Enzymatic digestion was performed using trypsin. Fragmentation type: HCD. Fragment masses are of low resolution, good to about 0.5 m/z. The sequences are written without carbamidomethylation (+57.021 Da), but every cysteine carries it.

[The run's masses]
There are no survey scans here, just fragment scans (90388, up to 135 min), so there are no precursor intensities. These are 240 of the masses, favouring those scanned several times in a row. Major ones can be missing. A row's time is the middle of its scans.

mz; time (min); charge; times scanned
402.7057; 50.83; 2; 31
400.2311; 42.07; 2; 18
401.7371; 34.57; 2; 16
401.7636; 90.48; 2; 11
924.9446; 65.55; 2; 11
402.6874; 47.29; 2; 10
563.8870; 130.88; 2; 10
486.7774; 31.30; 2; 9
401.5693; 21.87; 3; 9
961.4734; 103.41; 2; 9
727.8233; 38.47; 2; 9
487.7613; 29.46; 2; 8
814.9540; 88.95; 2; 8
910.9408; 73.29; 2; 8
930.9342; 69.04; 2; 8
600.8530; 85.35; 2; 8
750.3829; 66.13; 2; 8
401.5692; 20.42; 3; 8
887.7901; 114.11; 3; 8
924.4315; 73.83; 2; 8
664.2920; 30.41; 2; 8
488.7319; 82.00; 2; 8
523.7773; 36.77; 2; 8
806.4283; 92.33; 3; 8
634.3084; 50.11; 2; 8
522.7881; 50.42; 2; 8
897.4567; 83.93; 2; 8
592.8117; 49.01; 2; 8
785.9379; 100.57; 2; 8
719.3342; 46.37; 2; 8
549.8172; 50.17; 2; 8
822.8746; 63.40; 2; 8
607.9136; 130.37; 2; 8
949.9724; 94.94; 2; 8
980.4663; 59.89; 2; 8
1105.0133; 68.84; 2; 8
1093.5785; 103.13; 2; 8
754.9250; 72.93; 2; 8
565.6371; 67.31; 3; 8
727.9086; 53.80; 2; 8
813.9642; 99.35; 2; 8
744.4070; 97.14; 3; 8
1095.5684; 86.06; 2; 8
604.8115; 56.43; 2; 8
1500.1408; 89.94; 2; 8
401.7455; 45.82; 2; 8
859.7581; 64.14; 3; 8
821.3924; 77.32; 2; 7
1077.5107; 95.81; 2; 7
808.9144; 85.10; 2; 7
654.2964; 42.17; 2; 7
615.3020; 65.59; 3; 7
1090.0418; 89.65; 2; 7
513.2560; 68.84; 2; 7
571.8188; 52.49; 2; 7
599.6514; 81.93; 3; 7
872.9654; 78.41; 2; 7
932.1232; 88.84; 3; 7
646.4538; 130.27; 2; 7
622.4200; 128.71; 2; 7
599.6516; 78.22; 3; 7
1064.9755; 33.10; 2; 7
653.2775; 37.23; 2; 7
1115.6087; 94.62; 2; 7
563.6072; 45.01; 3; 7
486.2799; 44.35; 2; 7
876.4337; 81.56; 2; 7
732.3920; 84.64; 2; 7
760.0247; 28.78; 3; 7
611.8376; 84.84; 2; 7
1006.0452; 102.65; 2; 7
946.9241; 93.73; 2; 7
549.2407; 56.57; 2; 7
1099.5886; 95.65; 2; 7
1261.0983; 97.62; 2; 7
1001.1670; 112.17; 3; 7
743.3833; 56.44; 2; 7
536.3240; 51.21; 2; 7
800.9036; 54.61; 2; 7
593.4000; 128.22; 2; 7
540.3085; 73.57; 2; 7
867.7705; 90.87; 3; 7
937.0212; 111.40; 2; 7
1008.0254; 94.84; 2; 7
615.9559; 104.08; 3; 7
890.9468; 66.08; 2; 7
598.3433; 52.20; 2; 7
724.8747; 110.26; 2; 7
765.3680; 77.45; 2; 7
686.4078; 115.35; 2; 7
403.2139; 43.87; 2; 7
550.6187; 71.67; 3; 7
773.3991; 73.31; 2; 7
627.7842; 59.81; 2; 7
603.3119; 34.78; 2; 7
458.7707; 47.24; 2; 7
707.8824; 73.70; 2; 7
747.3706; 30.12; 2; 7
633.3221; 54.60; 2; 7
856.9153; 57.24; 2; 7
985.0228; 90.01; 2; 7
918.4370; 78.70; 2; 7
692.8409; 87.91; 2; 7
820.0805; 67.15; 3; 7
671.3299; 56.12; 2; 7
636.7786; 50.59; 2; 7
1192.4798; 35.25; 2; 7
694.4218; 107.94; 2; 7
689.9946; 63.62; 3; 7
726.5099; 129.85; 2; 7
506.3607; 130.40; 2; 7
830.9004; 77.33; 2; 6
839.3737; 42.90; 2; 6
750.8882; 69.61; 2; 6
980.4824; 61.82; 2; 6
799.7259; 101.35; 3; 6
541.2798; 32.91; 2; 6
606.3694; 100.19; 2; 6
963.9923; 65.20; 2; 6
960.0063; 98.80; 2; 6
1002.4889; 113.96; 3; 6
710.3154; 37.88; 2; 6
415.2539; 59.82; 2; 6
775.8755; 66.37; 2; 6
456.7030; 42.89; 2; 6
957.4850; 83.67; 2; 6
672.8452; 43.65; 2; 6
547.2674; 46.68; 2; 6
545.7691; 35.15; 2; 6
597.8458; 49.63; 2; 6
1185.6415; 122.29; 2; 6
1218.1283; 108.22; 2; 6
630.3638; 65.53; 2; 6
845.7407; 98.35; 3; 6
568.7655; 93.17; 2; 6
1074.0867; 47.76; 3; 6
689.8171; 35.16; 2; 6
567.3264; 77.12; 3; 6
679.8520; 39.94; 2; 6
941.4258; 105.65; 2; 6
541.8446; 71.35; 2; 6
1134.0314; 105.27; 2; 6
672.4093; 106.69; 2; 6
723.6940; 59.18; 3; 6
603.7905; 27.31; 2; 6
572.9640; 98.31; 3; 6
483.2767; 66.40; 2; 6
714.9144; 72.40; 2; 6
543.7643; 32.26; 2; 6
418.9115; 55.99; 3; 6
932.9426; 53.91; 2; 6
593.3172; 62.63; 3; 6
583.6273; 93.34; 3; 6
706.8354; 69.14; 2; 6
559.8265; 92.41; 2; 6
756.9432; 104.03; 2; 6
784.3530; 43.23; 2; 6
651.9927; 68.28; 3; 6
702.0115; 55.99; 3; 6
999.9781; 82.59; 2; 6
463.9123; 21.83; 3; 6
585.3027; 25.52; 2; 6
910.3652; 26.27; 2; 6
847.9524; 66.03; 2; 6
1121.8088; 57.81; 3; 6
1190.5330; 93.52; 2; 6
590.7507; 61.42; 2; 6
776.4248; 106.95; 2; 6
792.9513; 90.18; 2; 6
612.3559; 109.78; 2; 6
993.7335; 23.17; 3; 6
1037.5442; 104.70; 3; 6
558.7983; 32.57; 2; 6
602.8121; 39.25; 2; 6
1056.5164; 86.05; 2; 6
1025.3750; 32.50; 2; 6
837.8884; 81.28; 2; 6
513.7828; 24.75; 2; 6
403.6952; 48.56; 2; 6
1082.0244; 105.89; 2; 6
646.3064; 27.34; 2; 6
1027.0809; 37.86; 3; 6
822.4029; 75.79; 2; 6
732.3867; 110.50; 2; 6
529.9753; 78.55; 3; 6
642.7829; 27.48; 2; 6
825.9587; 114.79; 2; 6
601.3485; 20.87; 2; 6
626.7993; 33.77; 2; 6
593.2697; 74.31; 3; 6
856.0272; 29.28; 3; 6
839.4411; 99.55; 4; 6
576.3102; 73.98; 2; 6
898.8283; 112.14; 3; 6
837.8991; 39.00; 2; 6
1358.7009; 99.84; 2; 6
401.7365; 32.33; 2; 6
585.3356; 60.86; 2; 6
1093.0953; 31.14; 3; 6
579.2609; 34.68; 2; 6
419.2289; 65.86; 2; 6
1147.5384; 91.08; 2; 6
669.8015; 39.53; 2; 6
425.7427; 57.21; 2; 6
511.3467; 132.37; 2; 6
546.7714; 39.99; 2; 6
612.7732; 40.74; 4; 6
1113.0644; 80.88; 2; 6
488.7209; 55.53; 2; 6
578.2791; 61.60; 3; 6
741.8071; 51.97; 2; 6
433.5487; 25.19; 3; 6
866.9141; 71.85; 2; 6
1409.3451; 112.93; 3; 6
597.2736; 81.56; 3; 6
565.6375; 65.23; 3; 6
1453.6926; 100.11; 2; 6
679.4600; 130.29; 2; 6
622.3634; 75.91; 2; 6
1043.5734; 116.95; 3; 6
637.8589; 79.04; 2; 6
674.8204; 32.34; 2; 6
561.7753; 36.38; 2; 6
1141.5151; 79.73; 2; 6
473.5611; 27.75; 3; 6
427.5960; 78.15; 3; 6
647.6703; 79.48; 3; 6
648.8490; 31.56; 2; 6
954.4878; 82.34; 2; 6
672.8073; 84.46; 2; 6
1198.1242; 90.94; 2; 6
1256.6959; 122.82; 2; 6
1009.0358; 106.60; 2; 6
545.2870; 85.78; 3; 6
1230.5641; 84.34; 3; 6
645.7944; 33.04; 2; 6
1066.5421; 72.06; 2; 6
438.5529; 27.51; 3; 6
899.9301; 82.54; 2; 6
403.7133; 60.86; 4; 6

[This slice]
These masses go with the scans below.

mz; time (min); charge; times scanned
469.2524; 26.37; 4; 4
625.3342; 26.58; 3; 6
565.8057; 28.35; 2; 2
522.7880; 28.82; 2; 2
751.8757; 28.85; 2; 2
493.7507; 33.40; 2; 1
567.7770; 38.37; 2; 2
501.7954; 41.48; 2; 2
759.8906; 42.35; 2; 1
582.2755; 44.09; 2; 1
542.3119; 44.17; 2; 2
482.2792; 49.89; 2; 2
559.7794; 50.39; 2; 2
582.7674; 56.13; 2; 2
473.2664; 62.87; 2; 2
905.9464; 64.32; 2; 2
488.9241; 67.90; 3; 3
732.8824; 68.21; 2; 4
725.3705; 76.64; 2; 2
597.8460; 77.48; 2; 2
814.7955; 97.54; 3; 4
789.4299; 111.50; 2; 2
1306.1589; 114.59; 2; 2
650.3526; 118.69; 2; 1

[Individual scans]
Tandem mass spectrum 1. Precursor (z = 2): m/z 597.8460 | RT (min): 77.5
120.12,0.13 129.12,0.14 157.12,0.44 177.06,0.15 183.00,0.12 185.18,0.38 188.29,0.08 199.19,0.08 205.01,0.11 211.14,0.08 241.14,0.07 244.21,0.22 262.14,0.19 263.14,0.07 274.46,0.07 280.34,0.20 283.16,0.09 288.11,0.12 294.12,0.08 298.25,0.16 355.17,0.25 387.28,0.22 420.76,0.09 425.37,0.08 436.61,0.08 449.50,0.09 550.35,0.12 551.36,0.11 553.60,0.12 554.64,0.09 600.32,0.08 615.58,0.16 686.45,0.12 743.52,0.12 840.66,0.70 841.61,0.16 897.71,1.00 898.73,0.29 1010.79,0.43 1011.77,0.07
Explained peaks: {"274.46": "y2", "387.28": "y3", "615.58": "y5", "686.45": "y6", "743.52": "y7", "840.66": "y8", "420.76": "y8^2+", "897.71": "y9", "449.50": "y9^2+", "1010.79": "y10", "185.18": "b2", "298.25": "b3", "355.17": "b4", "280.34": "b3-H2O", "157.12": "a2", "841.61": "y8 isotope", "898.73": "y9 isotope", "1011.77": "y10 isotope"}
Interpretation: SPLGPGALDLVR 99%

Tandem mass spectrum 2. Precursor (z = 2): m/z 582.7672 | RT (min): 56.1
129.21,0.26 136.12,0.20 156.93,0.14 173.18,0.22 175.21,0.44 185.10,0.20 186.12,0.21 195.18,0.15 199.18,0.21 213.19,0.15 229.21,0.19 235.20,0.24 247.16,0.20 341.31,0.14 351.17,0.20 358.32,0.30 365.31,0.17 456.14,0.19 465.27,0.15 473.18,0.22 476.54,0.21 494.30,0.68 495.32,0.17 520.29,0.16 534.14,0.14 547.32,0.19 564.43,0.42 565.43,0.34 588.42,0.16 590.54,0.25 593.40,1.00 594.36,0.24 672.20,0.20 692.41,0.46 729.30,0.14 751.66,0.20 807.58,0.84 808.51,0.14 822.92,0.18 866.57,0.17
Explained peaks: {"175.21": "y1", "494.30": "y4", "593.40": "y5", "692.41": "y6", "807.58": "y7", "173.18": "b2", "358.32": "b4", "473.18": "b5", "213.19": "b3-NH3", "456.14": "b5-NH3", "495.32": "y4 isotope", "594.36": "y5 isotope", "808.51": "y7 isotope"}
Interpretation: N(+0.98)GGQDVVGFDR 95%

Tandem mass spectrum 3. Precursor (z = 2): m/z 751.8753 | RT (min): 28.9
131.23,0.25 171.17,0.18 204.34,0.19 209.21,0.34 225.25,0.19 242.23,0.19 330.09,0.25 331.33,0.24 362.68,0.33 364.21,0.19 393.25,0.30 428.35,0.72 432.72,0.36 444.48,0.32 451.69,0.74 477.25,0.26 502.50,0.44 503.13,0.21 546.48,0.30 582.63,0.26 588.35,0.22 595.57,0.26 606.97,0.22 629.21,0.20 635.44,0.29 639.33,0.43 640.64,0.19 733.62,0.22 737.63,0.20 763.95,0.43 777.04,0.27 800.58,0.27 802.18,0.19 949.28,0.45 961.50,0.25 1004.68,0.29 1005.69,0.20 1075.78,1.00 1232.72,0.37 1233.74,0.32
Explained peaks: {"1004.68": "y8", "503.13": "y8^2+", "1075.78": "y9", "428.35": "b5", "800.58": "y6-H2O", "131.23": "a2", "1005.69": "y8 isotope"}
Interpretation: SALGVAGEQEKEER 60%

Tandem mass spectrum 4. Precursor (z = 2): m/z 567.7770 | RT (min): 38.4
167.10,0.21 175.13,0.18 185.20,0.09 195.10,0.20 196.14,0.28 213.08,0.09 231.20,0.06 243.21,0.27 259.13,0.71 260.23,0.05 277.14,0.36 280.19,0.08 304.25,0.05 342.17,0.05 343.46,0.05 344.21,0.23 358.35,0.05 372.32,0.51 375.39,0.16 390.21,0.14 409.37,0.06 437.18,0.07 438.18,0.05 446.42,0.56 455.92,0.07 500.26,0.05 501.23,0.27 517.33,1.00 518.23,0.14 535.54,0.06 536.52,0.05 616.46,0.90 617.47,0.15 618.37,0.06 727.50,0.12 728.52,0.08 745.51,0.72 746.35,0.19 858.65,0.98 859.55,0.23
Explained peaks: {"175.13": "y1", "304.25": "y2", "375.39": "y3", "446.42": "y4", "517.33": "y5", "616.46": "y6", "745.51": "y7", "858.65": "y8", "277.14": "b2", "390.21": "b3", "358.35": "y3-NH3", "500.26": "y5-NH3", "727.50": "y7-H2O", "372.32": "b3-H2O", "501.23": "b4-H2O", "259.13": "b2-H2O or y5^2+", "518.23": "y5 isotope", "617.47": "y6 isotope", "746.35": "y7 isotope", "859.55": "y8 isotope"}
Interpretation: EM(+15.99)LEVAAAER 99%

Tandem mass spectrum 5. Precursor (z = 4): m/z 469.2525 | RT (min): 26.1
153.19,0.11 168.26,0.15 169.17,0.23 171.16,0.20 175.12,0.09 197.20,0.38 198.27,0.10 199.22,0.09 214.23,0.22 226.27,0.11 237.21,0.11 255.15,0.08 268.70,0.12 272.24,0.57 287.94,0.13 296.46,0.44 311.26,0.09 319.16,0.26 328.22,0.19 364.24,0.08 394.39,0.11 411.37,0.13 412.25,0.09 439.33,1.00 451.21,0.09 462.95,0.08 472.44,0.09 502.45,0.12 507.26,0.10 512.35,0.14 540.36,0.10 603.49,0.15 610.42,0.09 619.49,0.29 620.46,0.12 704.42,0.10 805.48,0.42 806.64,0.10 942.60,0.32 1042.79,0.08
Explained peaks: {"175.12": "y1", "272.24": "y2", "502.45": "y4", "603.49": "y5", "704.42": "y6", "805.48": "y7", "942.60": "y8", "214.23": "b2", "311.26": "b3", "439.33": "b4", "268.70": "b5^2+", "319.16": "b6^2+", "255.15": "y2-NH3", "462.95": "y8-H2O^2+", "512.35": "y9-H2O^2+", "610.42": "y11-H2O^2+", "197.20": "b2-NH3", "411.37": "a4", "619.49": "y11^2+ or b6-H2O", "806.64": "y7 isotope"}
Interpretation: GRPQPTPVVHTTTTEPR 99%

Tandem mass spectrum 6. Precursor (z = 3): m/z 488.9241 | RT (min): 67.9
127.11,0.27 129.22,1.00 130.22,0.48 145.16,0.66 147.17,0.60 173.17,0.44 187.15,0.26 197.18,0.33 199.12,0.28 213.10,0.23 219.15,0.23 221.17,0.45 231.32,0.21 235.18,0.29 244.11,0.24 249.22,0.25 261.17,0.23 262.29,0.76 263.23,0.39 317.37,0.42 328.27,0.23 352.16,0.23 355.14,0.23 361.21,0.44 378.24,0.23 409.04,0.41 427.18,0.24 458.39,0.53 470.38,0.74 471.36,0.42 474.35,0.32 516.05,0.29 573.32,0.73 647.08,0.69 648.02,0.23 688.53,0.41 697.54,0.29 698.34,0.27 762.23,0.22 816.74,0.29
Explained peaks: {"147.17": "y1", "262.29": "y2", "361.21": "y3", "474.35": "y4", "688.53": "y6", "816.74": "y7", "409.04": "y7^2+", "458.39": "y8^2+", "516.05": "y9^2+", "647.08": "y11^2+", "697.54": "y12^2+", "173.17": "b2", "129.22": "y1-H2O", "244.11": "y2-H2O", "145.16": "a2", "573.32": "y5 or y10^2+"}
Interpretation: ATFDDVKDVIVDK 99%

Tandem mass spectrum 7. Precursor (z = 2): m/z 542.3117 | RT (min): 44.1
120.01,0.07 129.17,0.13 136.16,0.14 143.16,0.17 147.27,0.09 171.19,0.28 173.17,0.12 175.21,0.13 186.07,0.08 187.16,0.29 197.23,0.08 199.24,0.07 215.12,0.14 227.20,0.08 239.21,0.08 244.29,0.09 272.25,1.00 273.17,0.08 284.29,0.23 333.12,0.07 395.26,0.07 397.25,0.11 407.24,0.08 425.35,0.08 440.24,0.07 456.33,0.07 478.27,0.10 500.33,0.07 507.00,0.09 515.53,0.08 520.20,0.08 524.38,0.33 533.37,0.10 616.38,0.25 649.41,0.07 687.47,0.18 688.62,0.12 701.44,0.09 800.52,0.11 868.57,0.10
Explained peaks: {"175.21": "y1", "272.25": "y2", "616.38": "y6", "687.47": "y7", "800.52": "y8", "507.00": "y10^2+", "171.19": "b2", "284.29": "b3", "397.25": "b4", "440.24": "y4-H2O", "143.16": "a2", "533.37": "prec-H2O^2+"}
Interpretation: AVILATGADPR 99%

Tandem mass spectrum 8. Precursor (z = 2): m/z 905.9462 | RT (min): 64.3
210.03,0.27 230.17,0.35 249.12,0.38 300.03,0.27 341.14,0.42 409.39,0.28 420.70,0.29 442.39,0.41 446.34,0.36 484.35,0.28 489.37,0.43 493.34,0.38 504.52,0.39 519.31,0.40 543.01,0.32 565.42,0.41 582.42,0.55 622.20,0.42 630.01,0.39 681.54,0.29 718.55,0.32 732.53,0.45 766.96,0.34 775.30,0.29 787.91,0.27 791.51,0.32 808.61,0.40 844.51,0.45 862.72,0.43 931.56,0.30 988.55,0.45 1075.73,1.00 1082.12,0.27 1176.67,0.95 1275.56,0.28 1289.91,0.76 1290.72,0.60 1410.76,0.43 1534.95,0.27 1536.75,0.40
Explained peaks: {"582.42": "y5", "681.54": "y6", "844.51": "y7", "931.56": "y8", "988.55": "y9", "1075.73": "y10", "1176.67": "y11", "1289.91": "y12", "1534.95": "y15", "718.55": "b7-H2O", "249.12": "a2", "1290.72": "y12 isotope"}
Interpretation: IYSGTLTSGSYVYNASK 99%

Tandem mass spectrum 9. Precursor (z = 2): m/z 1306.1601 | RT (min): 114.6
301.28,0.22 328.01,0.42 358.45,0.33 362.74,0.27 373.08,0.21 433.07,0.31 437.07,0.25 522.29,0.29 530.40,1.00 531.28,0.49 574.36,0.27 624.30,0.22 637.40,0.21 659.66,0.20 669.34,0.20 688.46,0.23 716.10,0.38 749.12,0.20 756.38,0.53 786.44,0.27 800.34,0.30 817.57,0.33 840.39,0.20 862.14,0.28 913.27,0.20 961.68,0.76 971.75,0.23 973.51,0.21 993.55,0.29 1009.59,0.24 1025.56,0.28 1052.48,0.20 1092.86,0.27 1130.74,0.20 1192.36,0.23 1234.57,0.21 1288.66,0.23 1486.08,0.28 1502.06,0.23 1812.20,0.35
Explained peaks: {"433.07": "y3", "530.40": "y4", "786.44": "y6", "1486.08": "y12", "1812.20": "y15", "574.36": "b5", "669.34": "b6-H2O", "800.34": "b7 or y13^2+"}
Interpretation: TEDIDLINVINEETLLQQPEER 90%

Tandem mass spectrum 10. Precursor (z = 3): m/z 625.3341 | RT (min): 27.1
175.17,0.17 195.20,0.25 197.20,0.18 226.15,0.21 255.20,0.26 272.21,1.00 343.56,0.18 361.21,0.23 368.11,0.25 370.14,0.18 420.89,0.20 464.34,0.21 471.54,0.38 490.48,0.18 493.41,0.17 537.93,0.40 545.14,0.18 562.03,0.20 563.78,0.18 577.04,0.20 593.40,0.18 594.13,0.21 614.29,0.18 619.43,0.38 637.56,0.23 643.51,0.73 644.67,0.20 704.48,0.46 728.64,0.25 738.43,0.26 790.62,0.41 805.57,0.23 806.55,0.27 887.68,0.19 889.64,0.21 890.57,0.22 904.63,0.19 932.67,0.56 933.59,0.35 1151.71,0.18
Same neutral mass as scan 5, in a different charge state. Shared peaks include scan 5's y1, y2, y6 and y7.
Explained peaks: {"175.17": "y1", "272.21": "y2", "704.48": "y6", "805.57": "y7", "471.54": "y8^2+", "637.56": "b6", "368.11": "b7^2+", "932.67": "b9", "255.20": "y2-NH3", "197.20": "b2-NH3", "577.04": "b11-H2O^2+", "728.64": "b14-H2O^2+", "933.59": "b9 isotope"}
Interpretation: GRPQPTPVVHTTTTEPR 90%

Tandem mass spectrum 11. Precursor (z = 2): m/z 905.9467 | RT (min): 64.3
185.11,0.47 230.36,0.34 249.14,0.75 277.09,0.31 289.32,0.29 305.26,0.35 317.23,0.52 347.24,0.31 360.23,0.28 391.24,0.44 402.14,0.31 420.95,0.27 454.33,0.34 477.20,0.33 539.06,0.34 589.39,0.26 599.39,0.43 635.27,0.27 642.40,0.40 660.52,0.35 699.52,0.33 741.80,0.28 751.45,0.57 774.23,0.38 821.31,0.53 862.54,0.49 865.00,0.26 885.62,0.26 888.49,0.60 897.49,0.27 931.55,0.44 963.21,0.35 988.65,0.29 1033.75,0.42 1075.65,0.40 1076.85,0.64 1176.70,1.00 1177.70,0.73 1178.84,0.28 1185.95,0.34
The same precursor as scan 8 and at about the same time. Shared peaks include that scan's y8, y9, y10 and y11.
Explained peaks: {"305.26": "y3", "931.55": "y8", "988.65": "y9", "1075.65": "y10", "1176.70": "y11", "277.09": "b2", "635.27": "b6", "862.54": "b9-H2O", "249.14": "a2", "1177.70": "y11 isotope"}
Interpretation: IYSGTLTSGSYVYNASK 90%

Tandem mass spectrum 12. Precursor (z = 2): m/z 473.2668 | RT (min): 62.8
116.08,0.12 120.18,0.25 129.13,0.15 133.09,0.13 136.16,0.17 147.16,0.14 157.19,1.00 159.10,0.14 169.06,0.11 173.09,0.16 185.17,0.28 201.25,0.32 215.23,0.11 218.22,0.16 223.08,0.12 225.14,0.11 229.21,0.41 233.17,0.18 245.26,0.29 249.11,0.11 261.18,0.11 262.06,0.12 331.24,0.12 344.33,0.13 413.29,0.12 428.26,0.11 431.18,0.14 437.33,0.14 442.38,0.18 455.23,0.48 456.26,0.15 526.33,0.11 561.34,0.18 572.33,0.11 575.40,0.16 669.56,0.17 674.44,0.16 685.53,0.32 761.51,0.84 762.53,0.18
Explained peaks: {"147.16": "y1", "218.22": "y2", "331.24": "y3", "561.34": "y5", "674.44": "y6", "761.51": "y7", "185.17": "b2", "129.13": "y1-H2O", "428.26": "y4-H2O", "157.19": "a2", "762.53": "y7 isotope"}
Interpretation: ALSLDDIAK 99%

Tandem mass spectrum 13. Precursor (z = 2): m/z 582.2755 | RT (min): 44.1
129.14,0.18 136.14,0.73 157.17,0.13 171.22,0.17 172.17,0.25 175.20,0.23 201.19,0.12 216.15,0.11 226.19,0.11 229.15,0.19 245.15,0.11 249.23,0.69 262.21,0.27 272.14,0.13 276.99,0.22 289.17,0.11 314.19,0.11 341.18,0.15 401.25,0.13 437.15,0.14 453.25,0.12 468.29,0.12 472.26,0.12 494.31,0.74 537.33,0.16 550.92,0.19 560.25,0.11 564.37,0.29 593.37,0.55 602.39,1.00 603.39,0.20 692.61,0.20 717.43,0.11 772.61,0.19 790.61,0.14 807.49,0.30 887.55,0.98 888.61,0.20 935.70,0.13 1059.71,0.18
Against scan 2, this peptide measures about 0.98 Da lighter. Shared peaks include scan 2's y1, y4, y5 and y7.
Explained peaks: {"175.20": "y1", "437.15": "y3", "494.31": "y4", "593.37": "y5", "807.49": "y7", "468.29": "y8^2+", "172.17": "b2", "229.15": "b3", "472.26": "b5", "157.17": "y1-H2O", "272.14": "y2-H2O", "201.19": "a3"}
Interpretation: NGGQDVVGFDR 99%

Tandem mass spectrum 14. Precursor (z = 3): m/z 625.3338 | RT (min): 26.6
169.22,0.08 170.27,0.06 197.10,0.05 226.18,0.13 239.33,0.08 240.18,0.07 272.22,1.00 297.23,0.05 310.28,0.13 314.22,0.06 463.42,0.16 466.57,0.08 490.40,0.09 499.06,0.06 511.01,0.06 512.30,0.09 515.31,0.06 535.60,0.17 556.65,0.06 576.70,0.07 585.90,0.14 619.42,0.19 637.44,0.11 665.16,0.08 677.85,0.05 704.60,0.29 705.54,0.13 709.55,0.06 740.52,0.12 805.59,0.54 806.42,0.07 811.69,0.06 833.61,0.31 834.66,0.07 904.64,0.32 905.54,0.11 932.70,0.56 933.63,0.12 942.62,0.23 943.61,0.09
Same precursor as scan 10. Shared peaks include that scan's b6, b9, y2, y6 and y7.
Explained peaks: {"272.22": "y2", "704.60": "y6", "805.59": "y7", "942.62": "y8", "637.44": "b6", "833.61": "b8", "932.70": "b9", "535.60": "b10^2+", "585.90": "b11^2+", "709.55": "y13-H2O^2+", "619.42": "y11^2+ or b6-H2O", "705.54": "y6 isotope", "806.42": "y7 isotope", "834.66": "b8 isotope", "933.63": "b9 isotope", "943.61": "y8 isotope"}
Interpretation: GRPQPTPVVHTTTTEPR 90%

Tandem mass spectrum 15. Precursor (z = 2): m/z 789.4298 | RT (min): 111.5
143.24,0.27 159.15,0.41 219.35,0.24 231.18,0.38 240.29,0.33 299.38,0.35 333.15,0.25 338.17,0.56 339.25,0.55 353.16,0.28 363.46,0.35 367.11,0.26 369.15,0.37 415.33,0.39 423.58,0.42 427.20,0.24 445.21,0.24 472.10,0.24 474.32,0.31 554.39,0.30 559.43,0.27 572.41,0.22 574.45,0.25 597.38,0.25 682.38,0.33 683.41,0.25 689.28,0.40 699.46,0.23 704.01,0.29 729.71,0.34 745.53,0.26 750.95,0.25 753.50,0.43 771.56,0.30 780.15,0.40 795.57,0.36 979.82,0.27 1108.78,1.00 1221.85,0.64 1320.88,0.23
Explained peaks: {"338.17": "y2", "554.39": "y4", "682.38": "y5", "795.57": "y6", "979.82": "y8", "1108.78": "y9", "1221.85": "y10", "1320.88": "y11", "240.29": "b3-H2O", "143.24": "a2", "780.15": "prec-H2O^2+"}
Interpretation: AVSVLEALLQTDYR 99%

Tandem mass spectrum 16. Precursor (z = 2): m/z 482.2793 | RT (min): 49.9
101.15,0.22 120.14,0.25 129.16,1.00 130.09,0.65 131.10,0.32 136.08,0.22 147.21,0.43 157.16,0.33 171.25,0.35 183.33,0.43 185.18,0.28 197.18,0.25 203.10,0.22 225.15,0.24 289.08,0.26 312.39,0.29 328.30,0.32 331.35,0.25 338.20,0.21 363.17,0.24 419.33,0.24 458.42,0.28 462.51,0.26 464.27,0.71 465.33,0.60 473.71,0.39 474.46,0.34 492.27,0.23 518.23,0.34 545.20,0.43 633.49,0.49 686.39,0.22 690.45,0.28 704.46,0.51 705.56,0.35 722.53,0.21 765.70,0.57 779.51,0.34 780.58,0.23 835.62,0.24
Explained peaks: {"147.21": "y1", "331.35": "y3", "722.53": "y6", "835.62": "y7", "518.23": "b4", "633.49": "b5", "704.46": "b6", "129.16": "y1-H2O", "225.15": "b2-NH3", "686.39": "b6-H2O", "101.15": "a1", "473.71": "prec-H2O^2+", "120.14": "imm. F"}
Interpretation: KLEFDALK 99%

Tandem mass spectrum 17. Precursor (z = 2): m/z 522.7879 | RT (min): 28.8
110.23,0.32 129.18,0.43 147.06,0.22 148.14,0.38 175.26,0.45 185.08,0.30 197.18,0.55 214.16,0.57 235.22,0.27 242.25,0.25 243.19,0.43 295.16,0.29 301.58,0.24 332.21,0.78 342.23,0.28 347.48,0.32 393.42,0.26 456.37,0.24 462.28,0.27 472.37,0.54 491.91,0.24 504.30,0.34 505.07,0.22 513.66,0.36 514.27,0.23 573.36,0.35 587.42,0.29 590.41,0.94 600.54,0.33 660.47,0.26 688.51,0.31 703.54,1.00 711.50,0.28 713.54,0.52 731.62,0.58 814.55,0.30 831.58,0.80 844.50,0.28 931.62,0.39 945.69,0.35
Explained peaks: {"147.06": "y1", "347.48": "y3", "462.28": "y4", "590.41": "y5", "703.54": "y6", "831.58": "y7", "945.69": "y8", "214.16": "b2", "342.23": "b3", "129.18": "y1-H2O", "814.55": "y7-NH3", "197.18": "b2-NH3", "513.66": "prec-H2O^2+"}
Interpretation: VNQIQDTVK 99%

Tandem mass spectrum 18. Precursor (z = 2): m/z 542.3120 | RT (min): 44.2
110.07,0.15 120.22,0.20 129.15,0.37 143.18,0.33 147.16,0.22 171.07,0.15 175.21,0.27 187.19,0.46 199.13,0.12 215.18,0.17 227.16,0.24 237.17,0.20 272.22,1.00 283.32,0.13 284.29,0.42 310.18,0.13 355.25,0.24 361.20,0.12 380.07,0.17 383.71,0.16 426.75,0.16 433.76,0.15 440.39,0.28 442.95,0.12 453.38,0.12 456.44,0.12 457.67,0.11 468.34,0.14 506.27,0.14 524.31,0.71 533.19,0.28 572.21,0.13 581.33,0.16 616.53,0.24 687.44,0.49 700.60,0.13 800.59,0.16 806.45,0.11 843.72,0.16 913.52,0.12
Same precursor as scan 7 and at about the same time. Shared peaks include that scan's b2, b3, y1, y2, y6, y7 and y8.
Explained peaks: {"175.21": "y1", "272.22": "y2", "616.53": "y6", "687.44": "y7", "800.59": "y8", "913.52": "y9", "171.07": "b2", "284.29": "b3", "468.34": "b5", "143.18": "a2", "440.39": "a5 or y4-H2O"}
Interpretation: AVILATGADPR 99%

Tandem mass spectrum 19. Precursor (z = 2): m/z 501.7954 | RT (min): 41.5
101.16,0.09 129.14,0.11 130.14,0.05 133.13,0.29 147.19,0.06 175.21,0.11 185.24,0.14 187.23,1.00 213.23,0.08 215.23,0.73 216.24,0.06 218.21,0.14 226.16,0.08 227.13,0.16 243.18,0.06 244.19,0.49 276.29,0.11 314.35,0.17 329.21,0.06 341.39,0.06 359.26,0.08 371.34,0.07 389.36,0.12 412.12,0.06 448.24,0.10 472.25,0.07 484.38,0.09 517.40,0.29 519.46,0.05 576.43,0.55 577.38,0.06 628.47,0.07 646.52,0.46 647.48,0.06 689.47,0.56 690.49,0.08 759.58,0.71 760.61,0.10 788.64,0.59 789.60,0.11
Explained peaks: {"147.19": "y1", "218.21": "y2", "448.24": "y4", "519.46": "y5", "576.43": "y6", "689.47": "y7", "788.64": "y8", "215.23": "b2", "314.35": "b3", "484.38": "b5", "129.14": "y1-H2O", "329.21": "y3-H2O", "187.23": "a2", "628.47": "a7", "577.38": "y6 isotope", "690.49": "y7 isotope", "789.60": "y8 isotope"}
Interpretation: TLVLGATEAK 99%

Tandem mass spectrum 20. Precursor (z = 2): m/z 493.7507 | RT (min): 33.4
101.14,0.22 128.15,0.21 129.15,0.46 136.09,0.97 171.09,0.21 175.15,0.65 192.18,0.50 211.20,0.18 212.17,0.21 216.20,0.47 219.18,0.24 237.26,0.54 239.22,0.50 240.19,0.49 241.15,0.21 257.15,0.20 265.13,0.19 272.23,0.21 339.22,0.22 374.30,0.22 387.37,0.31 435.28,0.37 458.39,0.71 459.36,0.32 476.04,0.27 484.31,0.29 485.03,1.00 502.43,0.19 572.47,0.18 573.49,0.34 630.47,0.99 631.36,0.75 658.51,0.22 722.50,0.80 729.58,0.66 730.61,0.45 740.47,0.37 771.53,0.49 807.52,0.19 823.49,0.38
Explained peaks: {"374.30": "y4", "502.43": "y5", "722.50": "y7", "823.49": "y8", "265.13": "b2", "129.15": "y1-H2O", "237.26": "a2", "485.03": "prec-H2O^2+"}
Interpretation: YTGYQGGLK 99%

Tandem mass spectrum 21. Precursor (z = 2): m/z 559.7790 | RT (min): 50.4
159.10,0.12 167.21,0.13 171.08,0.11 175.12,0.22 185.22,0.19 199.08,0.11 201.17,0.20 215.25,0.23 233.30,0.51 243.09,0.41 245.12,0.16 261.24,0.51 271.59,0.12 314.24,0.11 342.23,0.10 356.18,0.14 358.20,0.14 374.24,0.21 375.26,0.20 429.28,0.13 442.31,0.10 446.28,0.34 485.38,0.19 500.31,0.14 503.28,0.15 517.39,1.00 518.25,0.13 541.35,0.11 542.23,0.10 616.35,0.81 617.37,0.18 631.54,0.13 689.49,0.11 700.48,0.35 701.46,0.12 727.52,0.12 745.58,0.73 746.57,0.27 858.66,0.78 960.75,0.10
Relative to scan 4, this peptide measures about 16.00 Da lighter. The peaks in common include scan 4's y1, y3, y4, y5, y6, y7 and y8. Moved by the same mass: that scan's b2 to 261.24, b3 to 374.24.
Explained peaks: {"175.12": "y1", "375.26": "y3", "446.28": "y4", "517.39": "y5", "616.35": "y6", "745.58": "y7", "858.66": "y8", "261.24": "b2", "374.24": "b3", "503.28": "b4", "358.20": "y3-NH3", "429.28": "y4-NH3", "500.31": "y5-NH3", "243.09": "b2-H2O", "356.18": "b3-H2O", "233.30": "a2", "518.25": "y5 isotope", "617.37": "y6 isotope", "746.57": "y7 isotope"}
Interpretation: EMLEVAAAER 99%

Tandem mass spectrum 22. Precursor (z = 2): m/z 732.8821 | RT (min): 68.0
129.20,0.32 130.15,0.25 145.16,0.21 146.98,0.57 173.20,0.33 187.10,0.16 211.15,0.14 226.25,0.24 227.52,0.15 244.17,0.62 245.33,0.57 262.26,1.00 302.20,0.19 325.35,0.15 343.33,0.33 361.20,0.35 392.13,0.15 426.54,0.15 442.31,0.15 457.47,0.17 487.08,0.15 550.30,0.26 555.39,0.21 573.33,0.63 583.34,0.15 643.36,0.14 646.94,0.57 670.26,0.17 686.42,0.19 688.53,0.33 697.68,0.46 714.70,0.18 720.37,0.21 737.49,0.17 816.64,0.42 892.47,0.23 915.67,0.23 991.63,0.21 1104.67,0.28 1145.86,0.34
The same neutral mass as scan 6, at another charge and at about the same time. Shared peaks include that scan's b2, y2, y3, y6, y7, y11^2+ and y12^2+.
Explained peaks: {"262.26": "y2", "361.20": "y3", "688.53": "y6", "816.64": "y7", "915.67": "y8", "1145.86": "y10", "646.94": "y11^2+", "697.68": "y12^2+", "173.20": "b2", "550.30": "b5", "892.47": "b8", "991.63": "b9", "1104.67": "b10", "129.20": "y1-H2O", "343.33": "y3-H2O", "555.39": "y5-H2O", "302.20": "b3-H2O", "145.16": "a2", "573.33": "y5 or y10^2+"}
Interpretation: ATFDDVKDVIVDK 99%

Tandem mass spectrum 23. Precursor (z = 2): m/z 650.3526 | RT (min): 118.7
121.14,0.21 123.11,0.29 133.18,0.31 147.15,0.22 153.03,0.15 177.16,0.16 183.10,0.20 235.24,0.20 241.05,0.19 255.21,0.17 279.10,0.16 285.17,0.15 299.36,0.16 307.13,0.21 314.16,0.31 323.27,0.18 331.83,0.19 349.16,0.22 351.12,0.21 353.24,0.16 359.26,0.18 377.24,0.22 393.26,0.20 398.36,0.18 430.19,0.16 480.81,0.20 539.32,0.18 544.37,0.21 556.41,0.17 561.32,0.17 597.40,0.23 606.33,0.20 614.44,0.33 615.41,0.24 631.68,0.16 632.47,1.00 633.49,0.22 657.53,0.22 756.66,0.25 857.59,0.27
Explained peaks: {"147.15": "y1", "359.26": "y3", "544.37": "y5", "657.53": "y6", "756.66": "y7", "857.59": "y8", "183.10": "b2", "314.16": "b3"}
Interpretation: (-17.03)-QAMETVINALVK 99%

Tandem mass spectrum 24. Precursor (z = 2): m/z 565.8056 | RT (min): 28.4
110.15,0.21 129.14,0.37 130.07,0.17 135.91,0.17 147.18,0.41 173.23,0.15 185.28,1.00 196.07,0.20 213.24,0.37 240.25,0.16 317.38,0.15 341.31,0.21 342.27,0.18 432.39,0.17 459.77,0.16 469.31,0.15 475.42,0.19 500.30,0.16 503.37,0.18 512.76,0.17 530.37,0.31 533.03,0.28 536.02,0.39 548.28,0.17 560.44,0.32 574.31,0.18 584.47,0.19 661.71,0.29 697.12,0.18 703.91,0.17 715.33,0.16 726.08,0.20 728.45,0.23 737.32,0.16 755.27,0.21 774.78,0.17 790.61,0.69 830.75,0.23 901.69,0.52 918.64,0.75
Explained peaks: {"147.18": "y1", "317.38": "y3", "432.39": "y4", "503.37": "y5", "560.44": "y6", "790.61": "y8", "918.64": "y9", "459.77": "y9^2+", "213.24": "b2", "341.31": "b3", "129.14": "y1-H2O", "185.28": "a2"}
Interpretation: VIQETGADAVK 99%

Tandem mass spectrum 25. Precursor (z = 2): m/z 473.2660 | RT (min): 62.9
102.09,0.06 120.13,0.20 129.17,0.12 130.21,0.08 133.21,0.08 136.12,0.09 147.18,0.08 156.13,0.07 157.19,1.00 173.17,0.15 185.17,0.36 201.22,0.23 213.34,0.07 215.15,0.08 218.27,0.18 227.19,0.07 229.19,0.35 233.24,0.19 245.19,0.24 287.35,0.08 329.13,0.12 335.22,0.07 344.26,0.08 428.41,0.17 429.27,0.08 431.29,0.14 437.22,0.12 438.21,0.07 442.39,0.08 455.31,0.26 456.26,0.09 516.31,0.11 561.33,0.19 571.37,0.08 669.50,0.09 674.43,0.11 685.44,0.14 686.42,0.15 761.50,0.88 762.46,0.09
Same precursor as scan 12 and at about the same time. Recurring here: that scan's b2, y1, y2, y5, y6 and y7.
Explained peaks: {"147.18": "y1", "218.27": "y2", "561.33": "y5", "674.43": "y6", "761.50": "y7", "185.17": "b2", "129.17": "y1-H2O", "201.22": "y2-NH3", "157.19": "a2", "762.46": "y7 isotope"}
Interpretation: ALSLDDIAK 99%

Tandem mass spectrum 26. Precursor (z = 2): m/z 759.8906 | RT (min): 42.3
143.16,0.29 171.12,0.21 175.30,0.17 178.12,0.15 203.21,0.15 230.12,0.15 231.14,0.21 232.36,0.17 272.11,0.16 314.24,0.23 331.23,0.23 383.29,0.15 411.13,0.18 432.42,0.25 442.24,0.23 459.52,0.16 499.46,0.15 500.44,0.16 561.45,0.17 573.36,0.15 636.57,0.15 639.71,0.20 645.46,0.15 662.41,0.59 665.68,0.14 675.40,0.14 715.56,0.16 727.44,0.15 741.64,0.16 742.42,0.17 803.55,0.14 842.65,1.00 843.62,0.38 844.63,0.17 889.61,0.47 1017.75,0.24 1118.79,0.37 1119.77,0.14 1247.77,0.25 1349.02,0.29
Explained peaks: {"175.30": "y1", "331.23": "y3", "432.42": "y4", "561.45": "y5", "662.41": "y6", "889.61": "y8", "1017.75": "y9", "1118.79": "y10", "1247.77": "y11", "1349.02": "y12", "171.12": "b2", "272.11": "b3", "314.24": "y3-NH3", "645.46": "y6-NH3", "500.44": "y9-H2O^2+", "715.56": "y13-H2O^2+", "383.29": "b4-H2O", "143.16": "a2", "1119.77": "y10 isotope"}
Interpretation: AVTETQQVTETVGR 99%

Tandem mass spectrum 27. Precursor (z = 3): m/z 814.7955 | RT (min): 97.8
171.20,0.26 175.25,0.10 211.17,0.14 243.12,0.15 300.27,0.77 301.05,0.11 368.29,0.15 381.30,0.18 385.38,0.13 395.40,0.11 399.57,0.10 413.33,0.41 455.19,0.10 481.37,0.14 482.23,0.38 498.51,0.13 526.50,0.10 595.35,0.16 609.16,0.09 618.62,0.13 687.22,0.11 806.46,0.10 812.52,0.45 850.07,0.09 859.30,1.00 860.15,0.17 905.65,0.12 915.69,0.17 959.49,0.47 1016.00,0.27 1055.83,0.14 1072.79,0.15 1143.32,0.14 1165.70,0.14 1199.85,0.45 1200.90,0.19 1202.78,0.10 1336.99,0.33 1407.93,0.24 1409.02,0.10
Explained peaks: {"175.25": "y1", "812.52": "y7", "1055.83": "y10", "1199.85": "y12", "1336.99": "y13", "1407.93": "y14", "859.30": "y17^2+", "915.69": "y18^2+", "959.49": "y19^2+", "1016.00": "y20^2+", "171.20": "b2", "300.27": "b3", "413.33": "b4", "526.50": "b5", "850.07": "y17-H2O^2+", "395.40": "b4-H2O", "595.35": "b6-H2O", "385.38": "y3-NH3 or a4", "498.51": "y4-NH3 or a5", "1200.90": "y12 isotope", "1409.02": "y14 isotope"}
Interpretation: IGELLSIPLVAHGSSGVPAEIVQR 99%

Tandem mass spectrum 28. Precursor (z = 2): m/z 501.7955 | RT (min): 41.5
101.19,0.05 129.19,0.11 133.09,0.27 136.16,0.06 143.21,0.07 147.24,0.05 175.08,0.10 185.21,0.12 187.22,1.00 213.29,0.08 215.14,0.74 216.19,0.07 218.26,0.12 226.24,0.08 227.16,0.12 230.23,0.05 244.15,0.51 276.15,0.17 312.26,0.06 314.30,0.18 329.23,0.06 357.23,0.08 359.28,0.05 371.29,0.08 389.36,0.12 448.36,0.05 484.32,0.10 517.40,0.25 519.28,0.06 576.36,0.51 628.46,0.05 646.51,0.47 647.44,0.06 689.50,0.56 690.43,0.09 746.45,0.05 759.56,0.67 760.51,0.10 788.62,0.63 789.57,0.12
The same precursor as scan 19 and at about the same time. Recurring here: that scan's b5, y1, y2, y4, y5, y6, y7 and y8.
Explained peaks: {"147.24": "y1", "218.26": "y2", "448.36": "y4", "519.28": "y5", "576.36": "y6", "689.50": "y7", "788.62": "y8", "215.14": "b2", "314.30": "b3", "484.32": "b5", "129.19": "y1-H2O", "329.23": "y3-H2O", "187.22": "a2", "628.46": "a7", "690.43": "y7 isotope", "789.57": "y8 isotope"}
Interpretation: TLVLGATEAK 99%

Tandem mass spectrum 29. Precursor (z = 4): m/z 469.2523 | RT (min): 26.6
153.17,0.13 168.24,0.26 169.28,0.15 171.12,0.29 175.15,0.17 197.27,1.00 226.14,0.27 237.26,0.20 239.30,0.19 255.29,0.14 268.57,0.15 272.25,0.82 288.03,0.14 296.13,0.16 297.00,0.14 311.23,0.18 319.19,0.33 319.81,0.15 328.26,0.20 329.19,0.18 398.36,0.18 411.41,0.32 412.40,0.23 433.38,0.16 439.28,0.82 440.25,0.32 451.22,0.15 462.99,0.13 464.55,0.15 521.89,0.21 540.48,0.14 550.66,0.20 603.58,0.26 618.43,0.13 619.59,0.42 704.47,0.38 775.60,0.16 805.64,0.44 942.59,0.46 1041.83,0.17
Same neutral mass as scan 10, in a different charge state and at about the same time. The peaks in common include scan 10's y1, y2, y6 and y7.
Explained peaks: {"175.15": "y1", "272.25": "y2", "603.58": "y5", "704.47": "y6", "805.64": "y7", "942.59": "y8", "1041.83": "y9", "619.59": "y11^2+", "311.23": "b3", "439.28": "b4", "319.19": "b6^2+", "255.29": "y2-NH3", "462.99": "y8-H2O^2+", "197.27": "b2-NH3", "440.25": "b4 isotope"}
Interpretation: GRPQPTPVVHTTTTEPR 99%

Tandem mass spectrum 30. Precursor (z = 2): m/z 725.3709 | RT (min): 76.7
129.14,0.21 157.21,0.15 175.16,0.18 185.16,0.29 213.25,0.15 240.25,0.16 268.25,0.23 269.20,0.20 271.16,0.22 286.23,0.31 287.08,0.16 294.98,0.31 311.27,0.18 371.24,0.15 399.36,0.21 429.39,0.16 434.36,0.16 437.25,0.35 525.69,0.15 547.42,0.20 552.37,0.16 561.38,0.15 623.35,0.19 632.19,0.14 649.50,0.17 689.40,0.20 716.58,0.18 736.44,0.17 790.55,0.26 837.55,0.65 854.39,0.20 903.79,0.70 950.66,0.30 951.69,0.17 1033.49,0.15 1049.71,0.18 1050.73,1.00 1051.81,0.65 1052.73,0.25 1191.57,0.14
Explained peaks: {"175.16": "y1", "437.25": "y3", "552.37": "y4", "623.35": "y5", "736.44": "y6", "837.55": "y7", "950.66": "y8", "157.21": "b2", "271.16": "b3", "399.36": "b4", "129.14": "a2", "371.24": "a4", "716.58": "prec-H2O^2+", "951.69": "y8 isotope"}
Interpretation: VGNQTLTLADFDR 99%

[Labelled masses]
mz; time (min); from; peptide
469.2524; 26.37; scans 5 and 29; GRPQPTPVVHTTTTEPR
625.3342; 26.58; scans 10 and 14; GRPQPTPVVHTTTTEPR
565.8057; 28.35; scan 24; VIQETGADAVK
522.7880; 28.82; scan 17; VNQIQDTVK
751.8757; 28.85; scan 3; SALGVAGEQEKEER (uncertain)
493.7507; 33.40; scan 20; YTGYQGGLK
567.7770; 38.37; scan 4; EM(+15.99)LEVAAAER
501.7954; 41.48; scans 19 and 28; TLVLGATEAK
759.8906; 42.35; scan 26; AVTETQQVTETVGR
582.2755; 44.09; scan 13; NGGQDVVGFDR
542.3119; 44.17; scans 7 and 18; AVILATGADPR
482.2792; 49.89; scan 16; KLEFDALK
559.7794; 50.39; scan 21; EMLEVAAAER
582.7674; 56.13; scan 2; N(+0.98)GGQDVVGFDR
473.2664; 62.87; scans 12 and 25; ALSLDDIAK
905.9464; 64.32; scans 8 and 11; IYSGTLTSGSYVYNASK
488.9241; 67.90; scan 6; ATFDDVKDVIVDK
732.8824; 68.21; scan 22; ATFDDVKDVIVDK
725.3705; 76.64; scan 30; VGNQTLTLADFDR
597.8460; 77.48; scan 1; SPLGPGALDLVR
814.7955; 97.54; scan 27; IGELLSIPLVAHGSSGVPAEIVQR
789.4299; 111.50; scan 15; AVSVLEALLQTDYR
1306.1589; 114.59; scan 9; TEDIDLINVINEETLLQQPEER
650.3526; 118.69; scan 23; (-17.03)-QAMETVINALVK